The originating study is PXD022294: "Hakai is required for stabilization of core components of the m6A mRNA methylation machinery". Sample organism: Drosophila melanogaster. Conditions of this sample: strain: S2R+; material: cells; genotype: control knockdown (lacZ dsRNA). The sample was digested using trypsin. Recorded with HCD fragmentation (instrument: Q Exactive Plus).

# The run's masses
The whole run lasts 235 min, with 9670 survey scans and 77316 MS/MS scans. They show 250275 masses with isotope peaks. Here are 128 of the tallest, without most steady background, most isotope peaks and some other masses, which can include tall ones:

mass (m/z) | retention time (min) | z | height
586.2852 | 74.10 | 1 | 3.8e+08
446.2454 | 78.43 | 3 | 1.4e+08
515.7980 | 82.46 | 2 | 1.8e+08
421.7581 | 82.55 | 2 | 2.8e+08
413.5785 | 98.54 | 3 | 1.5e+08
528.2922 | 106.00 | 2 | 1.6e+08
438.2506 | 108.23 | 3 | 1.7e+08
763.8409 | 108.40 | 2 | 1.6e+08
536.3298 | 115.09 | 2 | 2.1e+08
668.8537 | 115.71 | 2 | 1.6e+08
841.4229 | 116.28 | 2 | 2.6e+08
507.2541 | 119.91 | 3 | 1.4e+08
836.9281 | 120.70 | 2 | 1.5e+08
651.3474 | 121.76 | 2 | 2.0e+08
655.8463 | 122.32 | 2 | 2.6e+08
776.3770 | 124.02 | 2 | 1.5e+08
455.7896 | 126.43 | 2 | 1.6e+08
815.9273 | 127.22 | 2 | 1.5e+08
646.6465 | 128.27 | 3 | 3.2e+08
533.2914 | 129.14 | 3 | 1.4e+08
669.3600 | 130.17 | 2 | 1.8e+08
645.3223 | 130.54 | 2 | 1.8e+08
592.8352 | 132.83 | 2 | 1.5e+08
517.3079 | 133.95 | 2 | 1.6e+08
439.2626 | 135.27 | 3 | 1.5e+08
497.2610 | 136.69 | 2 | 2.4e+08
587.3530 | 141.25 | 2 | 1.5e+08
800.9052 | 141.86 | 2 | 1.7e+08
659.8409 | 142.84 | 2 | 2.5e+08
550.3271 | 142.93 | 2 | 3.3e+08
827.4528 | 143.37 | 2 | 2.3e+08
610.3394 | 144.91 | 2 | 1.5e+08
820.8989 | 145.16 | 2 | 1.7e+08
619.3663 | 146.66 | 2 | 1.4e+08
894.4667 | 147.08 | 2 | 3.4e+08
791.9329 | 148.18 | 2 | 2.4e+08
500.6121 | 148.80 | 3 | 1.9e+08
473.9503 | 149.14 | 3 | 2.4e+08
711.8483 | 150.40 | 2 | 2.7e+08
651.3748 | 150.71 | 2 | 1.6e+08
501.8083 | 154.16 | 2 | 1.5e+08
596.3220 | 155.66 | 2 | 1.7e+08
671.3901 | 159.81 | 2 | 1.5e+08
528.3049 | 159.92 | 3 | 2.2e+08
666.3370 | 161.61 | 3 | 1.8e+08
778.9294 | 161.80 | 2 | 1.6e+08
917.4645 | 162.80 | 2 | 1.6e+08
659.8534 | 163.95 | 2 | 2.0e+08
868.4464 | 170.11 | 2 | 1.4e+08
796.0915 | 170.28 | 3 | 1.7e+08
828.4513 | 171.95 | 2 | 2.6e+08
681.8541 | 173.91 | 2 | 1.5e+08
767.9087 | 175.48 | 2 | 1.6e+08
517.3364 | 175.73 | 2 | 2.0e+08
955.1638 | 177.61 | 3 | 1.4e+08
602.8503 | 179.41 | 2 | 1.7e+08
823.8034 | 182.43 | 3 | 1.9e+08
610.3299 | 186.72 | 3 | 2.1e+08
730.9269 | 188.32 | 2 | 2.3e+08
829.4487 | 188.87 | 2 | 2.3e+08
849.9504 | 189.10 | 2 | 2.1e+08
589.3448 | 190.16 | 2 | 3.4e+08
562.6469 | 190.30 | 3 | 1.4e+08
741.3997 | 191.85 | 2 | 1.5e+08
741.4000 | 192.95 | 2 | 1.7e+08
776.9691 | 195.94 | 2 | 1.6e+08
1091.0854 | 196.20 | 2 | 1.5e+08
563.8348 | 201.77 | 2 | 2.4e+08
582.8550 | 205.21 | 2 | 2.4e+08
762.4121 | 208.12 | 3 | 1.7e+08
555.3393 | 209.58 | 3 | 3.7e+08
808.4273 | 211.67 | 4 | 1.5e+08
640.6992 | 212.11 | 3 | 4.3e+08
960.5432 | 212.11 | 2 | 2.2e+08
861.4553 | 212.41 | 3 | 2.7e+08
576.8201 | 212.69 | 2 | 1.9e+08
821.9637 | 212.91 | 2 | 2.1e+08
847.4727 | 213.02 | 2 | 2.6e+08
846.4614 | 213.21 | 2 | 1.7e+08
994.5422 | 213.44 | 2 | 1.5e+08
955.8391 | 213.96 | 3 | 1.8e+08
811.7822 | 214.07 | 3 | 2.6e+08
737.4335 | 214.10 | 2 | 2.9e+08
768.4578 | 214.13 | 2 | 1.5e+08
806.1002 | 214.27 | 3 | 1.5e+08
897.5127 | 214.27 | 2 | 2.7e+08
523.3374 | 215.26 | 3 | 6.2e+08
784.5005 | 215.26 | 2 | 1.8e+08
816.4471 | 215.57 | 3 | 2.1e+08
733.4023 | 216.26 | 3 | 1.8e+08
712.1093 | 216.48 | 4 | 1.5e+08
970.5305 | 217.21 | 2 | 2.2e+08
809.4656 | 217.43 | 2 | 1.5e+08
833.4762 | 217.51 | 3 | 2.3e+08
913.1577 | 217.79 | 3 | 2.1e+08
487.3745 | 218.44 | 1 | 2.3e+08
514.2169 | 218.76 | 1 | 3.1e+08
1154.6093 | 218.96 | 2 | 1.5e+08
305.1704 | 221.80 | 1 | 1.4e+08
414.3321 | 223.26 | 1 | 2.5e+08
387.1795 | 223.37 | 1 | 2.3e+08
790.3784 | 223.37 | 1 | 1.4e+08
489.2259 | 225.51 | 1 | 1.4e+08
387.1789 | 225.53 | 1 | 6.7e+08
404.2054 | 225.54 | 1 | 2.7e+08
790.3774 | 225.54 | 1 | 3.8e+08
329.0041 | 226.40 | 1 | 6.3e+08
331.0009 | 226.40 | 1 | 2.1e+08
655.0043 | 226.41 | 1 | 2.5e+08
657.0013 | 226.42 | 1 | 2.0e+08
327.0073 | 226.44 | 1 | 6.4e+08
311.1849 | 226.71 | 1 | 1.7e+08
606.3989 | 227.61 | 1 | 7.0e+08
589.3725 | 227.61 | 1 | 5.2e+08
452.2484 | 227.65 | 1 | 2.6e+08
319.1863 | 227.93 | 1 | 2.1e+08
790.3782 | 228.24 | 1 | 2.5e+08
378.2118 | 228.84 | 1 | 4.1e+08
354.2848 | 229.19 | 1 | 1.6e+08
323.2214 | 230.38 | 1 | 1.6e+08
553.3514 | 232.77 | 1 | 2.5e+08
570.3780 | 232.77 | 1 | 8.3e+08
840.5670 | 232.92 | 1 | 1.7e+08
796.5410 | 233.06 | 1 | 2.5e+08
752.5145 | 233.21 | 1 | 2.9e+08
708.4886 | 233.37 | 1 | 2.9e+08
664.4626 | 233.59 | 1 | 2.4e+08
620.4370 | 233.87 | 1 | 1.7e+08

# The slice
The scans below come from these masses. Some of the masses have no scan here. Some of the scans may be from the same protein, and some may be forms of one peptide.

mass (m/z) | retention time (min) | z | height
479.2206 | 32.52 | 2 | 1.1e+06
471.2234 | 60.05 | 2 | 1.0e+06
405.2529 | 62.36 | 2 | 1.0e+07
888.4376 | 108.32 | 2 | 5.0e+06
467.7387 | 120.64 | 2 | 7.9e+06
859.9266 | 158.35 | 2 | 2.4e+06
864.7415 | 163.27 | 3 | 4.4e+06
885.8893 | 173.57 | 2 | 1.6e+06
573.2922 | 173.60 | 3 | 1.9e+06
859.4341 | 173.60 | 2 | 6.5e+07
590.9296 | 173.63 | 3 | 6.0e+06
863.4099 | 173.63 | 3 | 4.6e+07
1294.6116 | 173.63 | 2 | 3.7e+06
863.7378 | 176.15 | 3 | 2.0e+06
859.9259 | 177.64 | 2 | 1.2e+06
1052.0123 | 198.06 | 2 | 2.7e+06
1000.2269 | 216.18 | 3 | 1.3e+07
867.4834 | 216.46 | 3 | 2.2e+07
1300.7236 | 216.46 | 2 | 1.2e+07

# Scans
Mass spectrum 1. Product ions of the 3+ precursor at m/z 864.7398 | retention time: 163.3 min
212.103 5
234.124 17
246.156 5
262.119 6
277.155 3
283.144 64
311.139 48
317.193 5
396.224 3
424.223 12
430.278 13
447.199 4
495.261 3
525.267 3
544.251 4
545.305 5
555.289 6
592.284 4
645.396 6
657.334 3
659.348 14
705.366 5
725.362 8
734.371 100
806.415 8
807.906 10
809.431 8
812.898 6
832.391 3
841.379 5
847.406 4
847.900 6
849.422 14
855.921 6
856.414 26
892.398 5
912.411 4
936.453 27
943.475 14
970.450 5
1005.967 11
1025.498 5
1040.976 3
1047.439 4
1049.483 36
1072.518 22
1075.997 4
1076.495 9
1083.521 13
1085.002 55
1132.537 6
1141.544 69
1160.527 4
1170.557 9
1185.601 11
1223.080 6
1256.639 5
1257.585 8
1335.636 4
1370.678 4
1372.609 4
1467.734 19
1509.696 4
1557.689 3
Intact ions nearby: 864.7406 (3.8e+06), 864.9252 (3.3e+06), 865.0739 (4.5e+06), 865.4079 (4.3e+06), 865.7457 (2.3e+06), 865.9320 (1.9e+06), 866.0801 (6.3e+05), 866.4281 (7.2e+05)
Matched peaks:
- y2, 246.156
- y3, 317.193
- y4, 430.278
- y5, 545.305
- y6, 659.348
- y7, 849.422
- y8, 936.453
- y9, 1083.521
- y10, 1170.557
- y11, 1257.585
- y12, 1372.609
- y14, 1557.689
- y16^2, 892.398
- y17^2, 970.450
- y18^2, 1005.967
- y19^2, 1049.483
- y20^2, 1085.002
- y21^2, 1141.544
- y22^2, 1223.080
- b2, 311.139
- b3, 424.223
- b4, 495.261
- b7, 809.431
- b12, 1335.636
- b14, 1509.696
- y7-NH3, 832.391
- y19-NH3^2, 1040.976
- y20-H2O^2, 1075.997
- y20-NH3^2, 1076.495
- y21-H2O^2, 1132.537
- a2, 283.144
- a3, 396.224
- internal YL, 277.155
Best hit: FYLASARPEGQDSSFSW(+3.99)NDLAAR - 90%

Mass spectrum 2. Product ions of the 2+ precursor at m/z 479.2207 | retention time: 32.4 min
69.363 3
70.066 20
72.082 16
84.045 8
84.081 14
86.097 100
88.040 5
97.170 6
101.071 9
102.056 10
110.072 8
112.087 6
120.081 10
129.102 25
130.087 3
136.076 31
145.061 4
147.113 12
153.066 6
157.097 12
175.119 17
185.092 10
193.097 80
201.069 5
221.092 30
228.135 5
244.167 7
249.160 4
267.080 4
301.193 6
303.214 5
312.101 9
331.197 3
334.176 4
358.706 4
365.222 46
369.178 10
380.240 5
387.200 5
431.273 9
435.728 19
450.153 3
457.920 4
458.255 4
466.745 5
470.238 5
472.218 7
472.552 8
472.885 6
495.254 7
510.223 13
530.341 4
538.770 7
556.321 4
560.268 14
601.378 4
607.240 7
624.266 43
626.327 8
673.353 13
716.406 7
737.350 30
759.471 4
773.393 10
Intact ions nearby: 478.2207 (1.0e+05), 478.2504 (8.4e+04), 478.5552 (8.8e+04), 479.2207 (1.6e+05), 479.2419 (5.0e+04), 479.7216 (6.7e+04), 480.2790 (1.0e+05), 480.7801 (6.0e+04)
Matched peaks:
- y1, 147.113
- y4, 510.223
- y5, 624.266
- y6, 737.350
- y6^2, 369.178
- b2, 221.092
- b3, 334.176
- y1-H2O, 129.102
- y1-NH3, 130.087
- y5-CH4SO, 560.268
- y5-NH3, 607.240
- y6-CH4SO, 673.353
- a2, 193.097
- internal IN, 228.135
- E-H2O immonium, 84.045
- K-NH3 immonium, 84.081
- L/I immonium, 86.097
- E immonium, 102.056
- Y immonium, 136.076
Best hit: GYINSM(+15.99)EK - 99%

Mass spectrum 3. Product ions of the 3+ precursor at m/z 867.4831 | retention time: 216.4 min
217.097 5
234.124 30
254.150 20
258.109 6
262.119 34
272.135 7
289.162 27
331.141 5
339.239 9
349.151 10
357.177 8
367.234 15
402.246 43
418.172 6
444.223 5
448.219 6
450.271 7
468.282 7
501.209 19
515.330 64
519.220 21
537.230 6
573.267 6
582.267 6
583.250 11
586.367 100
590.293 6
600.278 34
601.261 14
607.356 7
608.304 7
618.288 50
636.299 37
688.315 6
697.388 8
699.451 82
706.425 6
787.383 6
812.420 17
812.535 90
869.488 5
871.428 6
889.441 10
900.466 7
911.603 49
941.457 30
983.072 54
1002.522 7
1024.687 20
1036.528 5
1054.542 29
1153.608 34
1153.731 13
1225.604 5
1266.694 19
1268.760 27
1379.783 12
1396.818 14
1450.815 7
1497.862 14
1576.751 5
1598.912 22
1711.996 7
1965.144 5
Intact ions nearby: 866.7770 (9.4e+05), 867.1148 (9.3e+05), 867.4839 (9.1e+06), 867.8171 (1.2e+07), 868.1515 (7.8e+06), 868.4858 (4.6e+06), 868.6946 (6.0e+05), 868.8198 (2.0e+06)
Matched peaks:
- y2, 289.162
- y3, 402.246
- y4, 515.330
- y5, 586.367
- y6, 699.451
- y7, 812.535
- y8, 911.603
- y9, 1024.687
- y10, 1153.731
- y11, 1268.760
- y12, 1396.818
- y13, 1497.862
- y14, 1598.912
- y15, 1711.996
- y18, 1965.144
- y18^2, 983.072
- b2, 262.119
- b3, 349.151
- b5, 537.230
- b6, 636.299
- b9, 889.441
- b10, 1002.522
- b15, 1576.751
- y2-NH3, 272.135
- y12-NH3, 1379.783
- b3-H2O, 331.141
- b4-H2O, 418.172
- b5-H2O, 519.220
- b6-H2O, 618.288
- b9-H2O, 871.428
- a2, 234.124
- a6, 608.304
- internal VPG, 254.150
- internal PGVI, 367.234
- internal PGVIT, 468.282
Best hit: NFSSTVPGVITTQDELVLLALINR - 99%

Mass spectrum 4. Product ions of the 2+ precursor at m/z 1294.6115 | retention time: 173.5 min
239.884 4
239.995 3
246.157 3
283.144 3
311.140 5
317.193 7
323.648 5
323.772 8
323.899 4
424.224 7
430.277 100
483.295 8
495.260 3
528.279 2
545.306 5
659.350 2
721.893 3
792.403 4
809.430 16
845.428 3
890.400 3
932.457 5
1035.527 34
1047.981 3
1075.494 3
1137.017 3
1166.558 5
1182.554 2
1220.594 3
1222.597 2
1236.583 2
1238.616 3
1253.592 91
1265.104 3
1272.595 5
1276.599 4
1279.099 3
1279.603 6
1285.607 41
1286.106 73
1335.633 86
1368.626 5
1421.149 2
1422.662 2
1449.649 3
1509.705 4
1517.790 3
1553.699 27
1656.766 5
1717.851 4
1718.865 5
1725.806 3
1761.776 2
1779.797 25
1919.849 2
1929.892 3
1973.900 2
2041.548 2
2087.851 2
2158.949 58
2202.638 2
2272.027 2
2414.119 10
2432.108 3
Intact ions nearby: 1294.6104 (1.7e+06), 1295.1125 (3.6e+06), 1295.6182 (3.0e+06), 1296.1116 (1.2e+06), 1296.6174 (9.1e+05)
Relative to scan 1, the neutral mass is about 3.99 Da lighter. Shared peaks include that scan's b7, b12, b14, y2, y3, y4, y5 and y6. Shifted by that mass: that scan's y7 to 845.428, y8 to 932.457, y10 to 1166.558, y11 to 1253.592, y12 to 1368.626.
Matched peaks:
- y2, 246.157
- y3, 317.193
- y4, 430.277
- y5, 545.306
- y6, 659.350
- y7, 845.428
- y8, 932.457
- y10, 1166.558
- y11, 1253.592
- y12, 1368.626
- y14, 1553.699
- y16, 1779.797
- y16^2, 890.400
- b2, 311.140
- b3, 424.224
- b4, 495.260
- b7, 809.430
- b9, 1035.527
- b12, 1335.633
- b13, 1422.662
- b14, 1509.705
- b15, 1656.766
- b17, 1929.892
- b19, 2158.949
- b20, 2272.027
- b22, 2414.119
- y5-NH3, 528.279
- y16-H2O, 1761.776
- b7-NH3, 792.403
- a2, 283.144
- precursor-H2O^2, 1285.607
- precursor-NH3^2, 1286.106
Best hit: FYLASARPEGQDSSFSWNDLAAR - 99%

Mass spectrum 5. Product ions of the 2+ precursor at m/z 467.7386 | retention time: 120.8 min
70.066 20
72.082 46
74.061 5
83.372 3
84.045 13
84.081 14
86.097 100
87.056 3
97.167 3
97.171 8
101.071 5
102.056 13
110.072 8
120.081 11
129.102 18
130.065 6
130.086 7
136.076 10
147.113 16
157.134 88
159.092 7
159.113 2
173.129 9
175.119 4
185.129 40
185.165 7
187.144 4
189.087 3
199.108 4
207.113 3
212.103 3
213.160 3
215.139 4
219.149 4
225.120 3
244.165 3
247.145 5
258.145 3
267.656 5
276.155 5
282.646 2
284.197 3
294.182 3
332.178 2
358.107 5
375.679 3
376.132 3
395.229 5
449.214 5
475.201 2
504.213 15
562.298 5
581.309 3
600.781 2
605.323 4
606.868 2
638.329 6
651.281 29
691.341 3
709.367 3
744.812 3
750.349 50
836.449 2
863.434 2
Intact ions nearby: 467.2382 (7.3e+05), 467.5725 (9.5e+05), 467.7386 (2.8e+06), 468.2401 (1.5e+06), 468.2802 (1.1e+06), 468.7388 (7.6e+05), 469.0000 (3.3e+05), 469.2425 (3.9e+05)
Matched peaks:
- y1, 147.113
- y2, 276.155
- y3, 504.213
- y4, 651.281
- y5, 750.349
- y5^2, 375.679
- y6, 863.434
- b2, 185.129
- b3, 284.197
- y1-H2O, 129.102
- y1-NH3, 130.086
- y2-H2O, 258.145
- a2, 157.134
- internal LV-CO, 185.165
- internal LV, 213.160
- internal VF-CO, 219.149
- internal VF, 247.145
- internal C(+125.05)E, 358.107
- internal FC(+125.05), 376.132
- internal VFC(+125.05), 475.201
- V immonium, 72.082
- E-H2O immonium, 84.045
- K-NH3 immonium, 84.081
- L/I immonium, 86.097
- E immonium, 102.056
- F immonium, 120.081
Best hit: ALVFC(+125.05)EK - 99%

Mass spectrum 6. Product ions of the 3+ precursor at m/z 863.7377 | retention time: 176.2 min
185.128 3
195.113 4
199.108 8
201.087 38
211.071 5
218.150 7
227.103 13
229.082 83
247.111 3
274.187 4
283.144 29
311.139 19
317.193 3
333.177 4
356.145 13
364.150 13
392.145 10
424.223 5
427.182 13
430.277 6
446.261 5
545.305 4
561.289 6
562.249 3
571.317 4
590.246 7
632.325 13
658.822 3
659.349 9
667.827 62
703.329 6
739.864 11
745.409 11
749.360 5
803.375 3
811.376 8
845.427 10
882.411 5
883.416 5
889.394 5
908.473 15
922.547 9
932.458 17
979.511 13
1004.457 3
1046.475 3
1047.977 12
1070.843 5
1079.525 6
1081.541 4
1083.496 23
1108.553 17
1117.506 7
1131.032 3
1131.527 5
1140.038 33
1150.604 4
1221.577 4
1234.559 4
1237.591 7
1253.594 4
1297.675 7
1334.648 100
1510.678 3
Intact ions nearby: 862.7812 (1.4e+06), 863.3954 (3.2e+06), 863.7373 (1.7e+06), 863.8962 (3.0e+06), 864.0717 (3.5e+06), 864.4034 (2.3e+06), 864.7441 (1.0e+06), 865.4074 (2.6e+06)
Compared with scan 4, the neutral mass is about 0.98 Da heavier. Recurring here: scan 4's b3, y3, y4, y5, y6, y7, y8 and y11. Shifted by that mass: that scan's b14 to 1510.678.
Matched peaks:
- y3, 317.193
- y4, 430.277
- y5, 545.305
- y6, 659.349
- y7, 845.427
- y8, 932.458
- y9, 1079.525
- y11, 1253.594
- y18^2, 1004.457
- y19^2, 1047.977
- y20^2, 1083.496
- y21^2, 1140.038
- b2, 311.139
- b3, 424.223
- b14, 1510.678
- y21-H2O^2, 1131.032
- y21-NH3^2, 1131.527
- b13-H2O^2, 703.329
- a2, 283.144
Best hit: FYLASARPEGQ(+0.98)DSSFSWNDLAAR - 90%

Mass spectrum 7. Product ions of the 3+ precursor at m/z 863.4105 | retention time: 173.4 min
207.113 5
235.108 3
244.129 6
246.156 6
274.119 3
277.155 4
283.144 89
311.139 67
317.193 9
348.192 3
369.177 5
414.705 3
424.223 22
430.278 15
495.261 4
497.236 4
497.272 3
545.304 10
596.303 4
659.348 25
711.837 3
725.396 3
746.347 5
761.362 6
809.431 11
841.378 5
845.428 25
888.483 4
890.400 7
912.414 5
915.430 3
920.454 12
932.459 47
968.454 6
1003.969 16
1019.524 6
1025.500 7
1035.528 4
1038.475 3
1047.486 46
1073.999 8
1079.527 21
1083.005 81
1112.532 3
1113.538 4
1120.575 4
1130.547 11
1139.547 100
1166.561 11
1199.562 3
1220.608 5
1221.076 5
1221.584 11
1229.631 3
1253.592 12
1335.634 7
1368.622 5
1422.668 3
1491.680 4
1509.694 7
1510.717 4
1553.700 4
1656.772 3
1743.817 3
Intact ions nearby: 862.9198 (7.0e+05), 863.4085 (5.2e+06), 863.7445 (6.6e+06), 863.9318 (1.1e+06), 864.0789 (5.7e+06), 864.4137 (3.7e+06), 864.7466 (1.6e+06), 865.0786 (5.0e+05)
The same neutral mass as scan 4, at another charge and at about the same time. Recurring here: that scan's y6, y7, y8, y10, y11, y12, y14 and y16^2.
Matched peaks:
- y2, 246.156
- y3, 317.193
- y4, 430.278
- y5, 545.304
- y6, 659.348
- y7, 845.428
- y8, 932.459
- y9, 1079.527
- y10, 1166.561
- y11, 1253.592
- y12, 1368.622
- y14, 1553.700
- y16^2, 890.400
- y17^2, 968.454
- y18^2, 1003.969
- y19^2, 1047.486
- y20^2, 1083.005
- y21^2, 1139.547
- y22^2, 1221.076
- b2, 311.139
- b3, 424.223
- b4, 495.261
- b7, 809.431
- b9, 1035.528
- b11, 1220.608
- b12, 1335.634
- b13, 1422.668
- b13^2, 711.837
- b14, 1509.694
- b15, 1656.772
- y7-NH3^2, 414.705
- y8-NH3, 915.430
- y19-H2O^2, 1038.475
- y20-H2O^2, 1073.999
- y21-H2O^2, 1130.547
- b14-H2O, 1491.680
- b14-H2O^2, 746.347
- a2, 283.144
- internal SF-CO, 207.113
- internal SF, 235.108
- internal SW, 274.119
- internal YL, 277.155
- internal YLA, 348.192
- y22^2+i, 1221.584
Best hit: FYLASARPEGQDSSFSWNDLAAR - 99%

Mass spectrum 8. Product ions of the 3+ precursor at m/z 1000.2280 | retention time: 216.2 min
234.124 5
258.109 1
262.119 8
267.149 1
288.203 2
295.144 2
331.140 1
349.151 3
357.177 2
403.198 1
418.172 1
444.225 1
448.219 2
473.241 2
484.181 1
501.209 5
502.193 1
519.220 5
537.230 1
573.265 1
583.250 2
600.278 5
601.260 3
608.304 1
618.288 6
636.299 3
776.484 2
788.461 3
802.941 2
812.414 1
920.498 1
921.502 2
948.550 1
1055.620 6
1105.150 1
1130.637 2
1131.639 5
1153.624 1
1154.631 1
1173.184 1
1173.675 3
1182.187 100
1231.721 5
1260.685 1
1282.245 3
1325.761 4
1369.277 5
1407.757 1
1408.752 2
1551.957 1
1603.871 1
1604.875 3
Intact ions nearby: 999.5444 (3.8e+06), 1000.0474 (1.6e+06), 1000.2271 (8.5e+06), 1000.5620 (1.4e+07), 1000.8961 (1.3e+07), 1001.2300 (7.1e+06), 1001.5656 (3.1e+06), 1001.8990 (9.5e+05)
Against scan 3, this peptide measures about 398.23 Da heavier. The peaks in common include that scan's b2, b3, b5 and b6. Moved by the same mass, divided by the ion's charge: that scan's y10 to 1551.957 (y13 here), y18^2 to 1182.187 (y21^2 here).
Matched peaks:
- y2, 288.203
- y13, 1551.957
- y13^2, 776.484
- y16^2, 948.550
- y18^2, 1055.620
- y19^2, 1105.150
- y21^2, 1182.187
- y22^2, 1231.721
- y23^2, 1282.245
- y24^2, 1325.761
- y25^2, 1369.277
- b2, 262.119
- b3, 349.151
- b5, 537.230
- b6, 636.299
- y21-H2O^2, 1173.184
- y21-NH3^2, 1173.675
- b3-H2O, 331.140
- b4-H2O, 418.172
- b5-H2O, 519.220
- b6-H2O, 618.288
- a2, 234.124
- a6, 608.304
Best hit: NFSSTVPGVITTQDELVLLALINRELR - 90%

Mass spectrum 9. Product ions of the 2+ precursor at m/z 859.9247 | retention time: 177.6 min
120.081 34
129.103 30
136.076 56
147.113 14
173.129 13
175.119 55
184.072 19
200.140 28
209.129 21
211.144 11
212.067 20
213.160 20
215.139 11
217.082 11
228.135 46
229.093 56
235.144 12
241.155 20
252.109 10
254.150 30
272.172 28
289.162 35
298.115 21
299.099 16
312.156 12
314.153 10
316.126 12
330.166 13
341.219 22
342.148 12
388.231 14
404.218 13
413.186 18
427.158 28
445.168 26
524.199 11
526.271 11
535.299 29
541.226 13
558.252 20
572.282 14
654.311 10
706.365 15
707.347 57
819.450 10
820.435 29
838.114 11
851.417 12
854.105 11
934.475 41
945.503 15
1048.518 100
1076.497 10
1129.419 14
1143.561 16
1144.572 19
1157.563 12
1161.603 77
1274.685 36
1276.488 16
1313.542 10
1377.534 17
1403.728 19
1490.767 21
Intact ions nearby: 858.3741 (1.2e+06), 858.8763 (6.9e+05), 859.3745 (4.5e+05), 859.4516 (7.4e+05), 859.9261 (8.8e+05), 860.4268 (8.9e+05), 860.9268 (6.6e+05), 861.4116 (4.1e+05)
Matched peaks:
- y1, 175.119
- y2, 289.162
- y3, 388.231
- y4, 535.299
- y6, 707.347
- y7, 820.435
- y8, 934.475
- y9, 1048.518
- y10, 1161.603
- y11, 1274.685
- y12, 1403.728
- y13, 1490.767
- b2, 229.093
- b3, 316.126
- b4, 445.168
- b5, 558.252
- y10-NH3, 1144.572
- b2-NH3, 212.067
- b3-H2O, 298.115
- b3-NH3, 299.099
- b4-H2O, 427.158
- b5-NH3, 541.226
- b6-NH3, 654.311
- precursor-NH3^2, 851.417
- internal LN-CO, 200.140
- internal SE, 217.082
- internal LN, 228.135
- internal SEL-H2O, 312.156
- internal SEL, 330.166
- internal LLN, 341.219
- F immonium, 120.081
Best hit: NNSELLNNLGN(+0.98)FVNR - 85%; else NNSELLNN(+0.98)LGNFVNR - 10%
Same sequence; the site is what is uncertain.

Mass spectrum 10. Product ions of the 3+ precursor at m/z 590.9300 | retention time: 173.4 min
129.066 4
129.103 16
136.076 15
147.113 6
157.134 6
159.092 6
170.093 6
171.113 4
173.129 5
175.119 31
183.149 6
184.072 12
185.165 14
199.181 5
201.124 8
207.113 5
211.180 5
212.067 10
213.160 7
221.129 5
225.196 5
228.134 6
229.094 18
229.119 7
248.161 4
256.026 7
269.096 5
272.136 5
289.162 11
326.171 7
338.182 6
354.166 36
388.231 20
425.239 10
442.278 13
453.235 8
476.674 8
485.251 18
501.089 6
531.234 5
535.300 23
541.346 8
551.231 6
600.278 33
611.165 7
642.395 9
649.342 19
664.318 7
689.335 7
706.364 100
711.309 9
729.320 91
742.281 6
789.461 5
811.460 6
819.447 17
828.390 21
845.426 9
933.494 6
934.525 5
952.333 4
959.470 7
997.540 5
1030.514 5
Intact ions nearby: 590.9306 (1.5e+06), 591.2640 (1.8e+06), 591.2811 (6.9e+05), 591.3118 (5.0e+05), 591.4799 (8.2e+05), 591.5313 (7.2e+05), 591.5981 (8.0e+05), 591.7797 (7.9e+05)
Compared with scan 9, the neutral mass is about 51.93 Da heavier. Shared peaks include that scan's b2, y1, y2, y3 and y4.
Matched peaks:
- y1, 175.119
- y2, 289.162
- y3, 388.231
- y4, 535.300
- y5, 649.342
- y6, 706.364
- y7, 819.447
- y8, 933.494
- b2, 229.094
- b5, 611.165
- b8, 952.333
- y2-NH3, 272.136
- y6-NH3, 689.335
- y9-NH3, 1030.514
- b2-NH3, 212.067
Best hit: NNSELLNNLGNFVNR with an iron(III) ion in place of three protons (+52.911 Da); the site is not settled - 90%

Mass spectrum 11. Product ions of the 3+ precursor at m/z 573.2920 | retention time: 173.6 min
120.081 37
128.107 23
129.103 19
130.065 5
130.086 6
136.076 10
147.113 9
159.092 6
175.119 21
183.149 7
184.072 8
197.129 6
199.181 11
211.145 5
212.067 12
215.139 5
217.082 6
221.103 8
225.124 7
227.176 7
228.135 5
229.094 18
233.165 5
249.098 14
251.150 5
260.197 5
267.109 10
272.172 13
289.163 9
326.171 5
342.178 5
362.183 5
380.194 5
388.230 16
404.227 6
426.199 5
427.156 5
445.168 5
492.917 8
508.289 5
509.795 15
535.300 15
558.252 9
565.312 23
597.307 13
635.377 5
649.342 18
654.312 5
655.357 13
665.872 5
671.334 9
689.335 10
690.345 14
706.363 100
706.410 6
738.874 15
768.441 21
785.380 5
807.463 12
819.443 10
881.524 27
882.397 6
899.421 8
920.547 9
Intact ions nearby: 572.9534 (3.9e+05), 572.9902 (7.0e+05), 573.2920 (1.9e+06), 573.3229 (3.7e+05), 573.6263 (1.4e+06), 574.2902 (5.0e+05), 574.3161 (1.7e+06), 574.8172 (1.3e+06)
Against scan 9, the neutral mass is about 0.98 Da lighter. Recurring here: scan 9's b2, b4, b5, y1, y2, y3 and y4. Moved by the same mass: that scan's y6 to 706.363, y7 to 819.443.
Matched peaks:
- y1, 175.119
- y2, 289.163
- y3, 388.230
- y4, 535.300
- y5, 649.342
- y6, 706.363
- y7, 819.443
- b2, 229.094
- b4, 445.168
- b5, 558.252
- b6, 671.334
- b7, 785.380
- b8, 899.421
- y6-NH3, 689.335
- b2-NH3, 212.067
- b4-H2O, 427.156
- b6-NH3, 654.312
- b8-NH3, 882.397
- internal LL-CO, 199.181
- internal SE, 217.082
- internal LL, 227.176
- internal LN, 228.135
- internal LNN, 342.178
- F immonium, 120.081
Best hit: NNSELLNNLGNFVNR - 99%

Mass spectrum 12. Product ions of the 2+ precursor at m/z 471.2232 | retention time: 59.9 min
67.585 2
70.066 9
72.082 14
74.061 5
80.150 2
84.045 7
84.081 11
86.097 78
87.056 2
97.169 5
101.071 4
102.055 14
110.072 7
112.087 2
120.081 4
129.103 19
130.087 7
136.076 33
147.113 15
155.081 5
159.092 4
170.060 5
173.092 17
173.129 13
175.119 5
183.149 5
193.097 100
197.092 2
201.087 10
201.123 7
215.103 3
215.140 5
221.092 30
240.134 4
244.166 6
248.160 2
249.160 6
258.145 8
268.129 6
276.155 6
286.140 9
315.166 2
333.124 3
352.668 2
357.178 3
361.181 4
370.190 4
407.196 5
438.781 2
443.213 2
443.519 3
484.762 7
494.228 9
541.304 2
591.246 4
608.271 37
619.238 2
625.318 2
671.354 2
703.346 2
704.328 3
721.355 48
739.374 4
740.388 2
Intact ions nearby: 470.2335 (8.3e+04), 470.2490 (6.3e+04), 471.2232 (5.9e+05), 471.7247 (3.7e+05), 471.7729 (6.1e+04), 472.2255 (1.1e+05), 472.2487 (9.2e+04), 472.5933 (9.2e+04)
Against scan 2, this peptide measures about 16.00 Da lighter. The peaks in common include scan 2's b2 and y1. Shifted by that mass, divided by the ion's charge: scan 2's y4 to 494.228, y5 to 608.271, y6 to 721.355, y6^2 to 361.181.
Matched peaks:
- y1, 147.113
- y2, 276.155
- y3, 407.196
- y4, 494.228
- y5, 608.271
- y6, 721.355
- y6^2, 361.181
- b2, 221.092
- y1-H2O, 129.103
- y1-NH3, 130.087
- y2-H2O, 258.145
- y5-NH3, 591.246
- y6-H2O, 703.346
- y6-NH3, 704.328
- y6-NH3^2, 352.668
- a2, 193.097
- internal INS, 315.166
- internal NSM, 333.124
- E-H2O immonium, 84.045
- K-NH3 immonium, 84.081
- L/I immonium, 86.097
- N immonium, 87.056
- E immonium, 102.055
- Y immonium, 136.076
Best hit: GYINSMEK - 99%

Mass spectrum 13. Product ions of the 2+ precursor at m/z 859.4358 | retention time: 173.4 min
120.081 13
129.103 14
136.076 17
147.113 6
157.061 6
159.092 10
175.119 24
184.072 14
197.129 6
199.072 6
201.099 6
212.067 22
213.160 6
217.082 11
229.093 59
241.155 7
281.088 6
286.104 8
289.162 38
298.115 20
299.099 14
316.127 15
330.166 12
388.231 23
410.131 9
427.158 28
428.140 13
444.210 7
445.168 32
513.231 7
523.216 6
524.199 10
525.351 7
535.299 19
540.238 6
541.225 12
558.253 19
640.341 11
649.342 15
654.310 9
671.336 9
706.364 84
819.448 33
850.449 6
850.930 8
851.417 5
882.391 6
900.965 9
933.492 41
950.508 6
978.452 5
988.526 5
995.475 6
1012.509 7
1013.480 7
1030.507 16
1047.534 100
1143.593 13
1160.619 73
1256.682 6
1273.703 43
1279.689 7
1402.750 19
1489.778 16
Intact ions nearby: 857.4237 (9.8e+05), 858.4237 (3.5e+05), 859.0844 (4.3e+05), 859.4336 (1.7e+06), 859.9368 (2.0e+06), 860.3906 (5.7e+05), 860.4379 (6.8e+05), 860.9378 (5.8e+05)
The same neutral mass as scan 11, at another charge and at about the same time. The peaks in common include scan 11's b6, y1, y2, y3, y4, y5, y6 and y7.
Matched peaks:
- y1, 175.119
- y2, 289.162
- y3, 388.231
- y4, 535.299
- y5, 649.342
- y6, 706.364
- y7, 819.448
- y8, 933.492
- y9, 1047.534
- y10, 1160.619
- y11, 1273.703
- y12, 1402.750
- y13, 1489.778
- b2, 229.093
- b3, 316.127
- b4, 445.168
- b5, 558.253
- b6, 671.336
- b9, 1012.509
- y9-NH3, 1030.507
- y10-NH3, 1143.593
- y11-NH3, 1256.682
- b2-NH3, 212.067
- b3-H2O, 298.115
- b3-NH3, 299.099
- b4-H2O, 427.158
- b4-NH3, 428.140
- b5-H2O, 540.238
- b5-NH3, 541.225
- b6-NH3, 654.310
- b8-NH3, 882.391
- b9-NH3, 995.475
- a2, 201.099
- precursor-NH3^2, 850.930
- internal SE-H2O, 199.072
- internal SE, 217.082
- internal SEL, 330.166
- internal NSEL, 444.210
- F immonium, 120.081
Best hit: NNSELLNNLGNFVNR - 99%

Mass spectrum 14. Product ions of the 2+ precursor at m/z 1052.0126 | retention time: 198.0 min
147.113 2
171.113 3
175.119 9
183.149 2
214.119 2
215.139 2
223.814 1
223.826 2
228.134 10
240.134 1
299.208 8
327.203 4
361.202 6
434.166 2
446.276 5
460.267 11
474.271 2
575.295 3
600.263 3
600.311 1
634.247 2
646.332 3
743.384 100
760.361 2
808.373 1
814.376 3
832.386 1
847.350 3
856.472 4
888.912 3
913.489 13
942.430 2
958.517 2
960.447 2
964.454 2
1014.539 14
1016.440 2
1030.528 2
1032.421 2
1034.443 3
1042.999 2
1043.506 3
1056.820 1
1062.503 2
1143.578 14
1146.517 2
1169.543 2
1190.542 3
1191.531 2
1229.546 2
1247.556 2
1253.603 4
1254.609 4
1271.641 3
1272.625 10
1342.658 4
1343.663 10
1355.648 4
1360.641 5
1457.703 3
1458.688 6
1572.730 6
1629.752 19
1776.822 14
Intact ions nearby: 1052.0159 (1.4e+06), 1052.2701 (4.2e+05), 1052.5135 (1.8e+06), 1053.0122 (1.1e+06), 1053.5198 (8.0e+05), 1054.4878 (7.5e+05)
Matched peaks:
- y1, 175.119
- y2, 361.202
- y3, 460.267
- y4, 575.295
- y5, 646.332
- y6, 743.384
- y7, 856.472
- y8, 913.489
- y9, 1014.539
- y10, 1143.578
- y11, 1272.625
- y12, 1343.663
- y13, 1458.688
- y14, 1572.730
- y15, 1629.752
- y16, 1776.822
- y16^2, 888.912
- b2, 171.113
- b3, 228.134
- b4, 327.203
- b5, 474.271
- b8, 760.361
- b10, 960.447
- b12, 1190.542
- b13, 1247.556
- b14, 1360.641
- b15, 1457.703
- y11-H2O, 1254.609
- b9-NH3, 814.376
- b10-H2O, 942.430
- b13-H2O, 1229.546
- a4, 299.208
- a5, 446.276
- precursor-H2O^2, 1042.999
- precursor-NH3^2, 1043.506
- internal FGND, 434.166
Best hit: GIGVFGNDAQ(+0.98)ETGIPADVWR - 80%

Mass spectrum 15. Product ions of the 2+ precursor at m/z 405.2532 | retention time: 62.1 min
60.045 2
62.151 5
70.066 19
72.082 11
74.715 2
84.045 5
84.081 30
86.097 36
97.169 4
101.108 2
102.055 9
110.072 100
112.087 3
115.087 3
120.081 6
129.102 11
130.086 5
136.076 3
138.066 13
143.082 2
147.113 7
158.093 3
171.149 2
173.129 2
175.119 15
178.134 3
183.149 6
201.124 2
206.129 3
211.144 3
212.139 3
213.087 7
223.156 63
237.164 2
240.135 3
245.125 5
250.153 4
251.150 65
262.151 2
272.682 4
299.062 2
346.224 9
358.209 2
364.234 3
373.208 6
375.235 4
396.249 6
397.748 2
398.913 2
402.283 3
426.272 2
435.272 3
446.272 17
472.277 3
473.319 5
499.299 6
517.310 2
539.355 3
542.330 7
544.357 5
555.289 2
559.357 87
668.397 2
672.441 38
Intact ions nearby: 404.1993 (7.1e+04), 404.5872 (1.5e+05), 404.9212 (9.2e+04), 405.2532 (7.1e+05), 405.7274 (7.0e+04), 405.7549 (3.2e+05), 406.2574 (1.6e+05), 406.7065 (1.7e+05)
Matched peaks:
- y1, 175.119
- y2, 262.151
- y3, 375.235
- y4, 446.272
- y5, 559.357
- y6, 672.441
- b2, 251.150
- b3, 364.234
- b4, 435.272
- y1-NH3, 158.093
- y2-NH3, 245.125
- y3-NH3, 358.209
- y5-NH3, 542.330
- b3-H2O, 346.224
- a2, 223.156
- precursor-H2O^2, 396.249
- internal IS-CO, 173.129
- internal IS, 201.124
- S immonium, 60.045
- L/I immonium, 86.097
- H immonium, 110.072
- R-NH3 immonium, 112.087
Best hit: HLLAISR - 99%

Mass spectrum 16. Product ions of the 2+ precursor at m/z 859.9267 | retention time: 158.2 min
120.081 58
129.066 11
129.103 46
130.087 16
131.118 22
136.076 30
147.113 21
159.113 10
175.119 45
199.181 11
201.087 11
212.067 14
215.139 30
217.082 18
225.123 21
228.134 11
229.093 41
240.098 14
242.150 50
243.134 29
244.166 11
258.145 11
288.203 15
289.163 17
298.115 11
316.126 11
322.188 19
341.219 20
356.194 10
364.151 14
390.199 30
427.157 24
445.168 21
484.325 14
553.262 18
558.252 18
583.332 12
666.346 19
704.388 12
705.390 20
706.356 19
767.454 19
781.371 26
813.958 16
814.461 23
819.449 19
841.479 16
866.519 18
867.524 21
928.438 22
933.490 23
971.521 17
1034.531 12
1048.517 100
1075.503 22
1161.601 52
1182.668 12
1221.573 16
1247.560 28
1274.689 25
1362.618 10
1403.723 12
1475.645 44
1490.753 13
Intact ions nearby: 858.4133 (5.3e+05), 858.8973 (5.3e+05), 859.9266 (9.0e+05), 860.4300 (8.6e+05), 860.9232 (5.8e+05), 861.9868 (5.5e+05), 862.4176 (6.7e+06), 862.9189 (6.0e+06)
The same precursor as scan 9, but 19 min earlier. A modification may sit on another residue here, which would move the fragments between the two sites. Recurring here: scan 9's b5, y1, y2, y9, y10, y11, y12 and y13.
Matched peaks:
- y1, 175.119
- y2, 289.163
- y6, 706.356
- y7, 819.449
- y8, 933.490
- y9, 1048.517
- y10, 1161.601
- y11, 1274.689
- y12, 1403.723
- y13, 1490.753
- b2, 229.093
- b3, 316.126
- b4, 445.168
- b5, 558.252
- b2-NH3, 212.067
- b3-H2O, 298.115
- b4-H2O, 427.157
- F immonium, 120.081
Best hit: NNSELLN(+0.98)NLGNFVNR - 95%

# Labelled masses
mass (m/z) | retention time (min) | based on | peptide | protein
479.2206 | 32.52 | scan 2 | GYINSM(+15.99)EK | MetRS
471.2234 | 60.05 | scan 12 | GYINSMEK | MetRS
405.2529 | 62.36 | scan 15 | HLLAISR | MetRS
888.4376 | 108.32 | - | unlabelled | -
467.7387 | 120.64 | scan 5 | ALVFC(+125.05)EK | MetRS
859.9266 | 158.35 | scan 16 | NNSELLN(+0.98)NLGNFVNR | MetRS
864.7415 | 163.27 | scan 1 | FYLASARPEGQDSSFSW(+3.99)NDLAAR | MetRS
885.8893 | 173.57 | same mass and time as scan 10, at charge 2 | NNSELLNNLGNFVNR, carrying an iron(III) ion in place of three protons (+52.911 Da) at an undetermined site | MetRS
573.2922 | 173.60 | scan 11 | NNSELLNNLGNFVNR | MetRS
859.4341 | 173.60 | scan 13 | NNSELLNNLGNFVNR | MetRS
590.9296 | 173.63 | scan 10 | NNSELLNNLGNFVNR + an iron(III) ion in place of three protons (+52.911 Da) (site open) | MetRS
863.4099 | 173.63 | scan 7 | FYLASARPEGQDSSFSWNDLAAR | MetRS
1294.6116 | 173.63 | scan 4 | FYLASARPEGQDSSFSWNDLAAR | MetRS
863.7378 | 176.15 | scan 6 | FYLASARPEGQ(+0.98)DSSFSWNDLAAR | MetRS
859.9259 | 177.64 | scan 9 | NNSELLNNLGN(+0.98)FVNR (site uncertain) | MetRS
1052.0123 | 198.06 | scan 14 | GIGVFGNDAQ(+0.98)ETGIPADVWR (uncertain) | MetRS, if the peptide is right
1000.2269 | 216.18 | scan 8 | NFSSTVPGVITTQDELVLLALINRELR | MetRS
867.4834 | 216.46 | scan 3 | NFSSTVPGVITTQDELVLLALINR | MetRS
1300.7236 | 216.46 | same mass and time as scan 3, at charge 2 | NFSSTVPGVITTQDELVLLALINR | MetRS

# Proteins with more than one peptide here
- Scans 1, 2, 3, 4, 5, 6, 7, 8, 9, 10, 11, 12, 13, 15 and 16: 7 peptides of Methionine--tRNA ligase, cytoplasmic (MetRS, A1ZBE9). These scans cover residues 611-690 and 699-705 of its 1022 residues. Scan 14 may belong here too.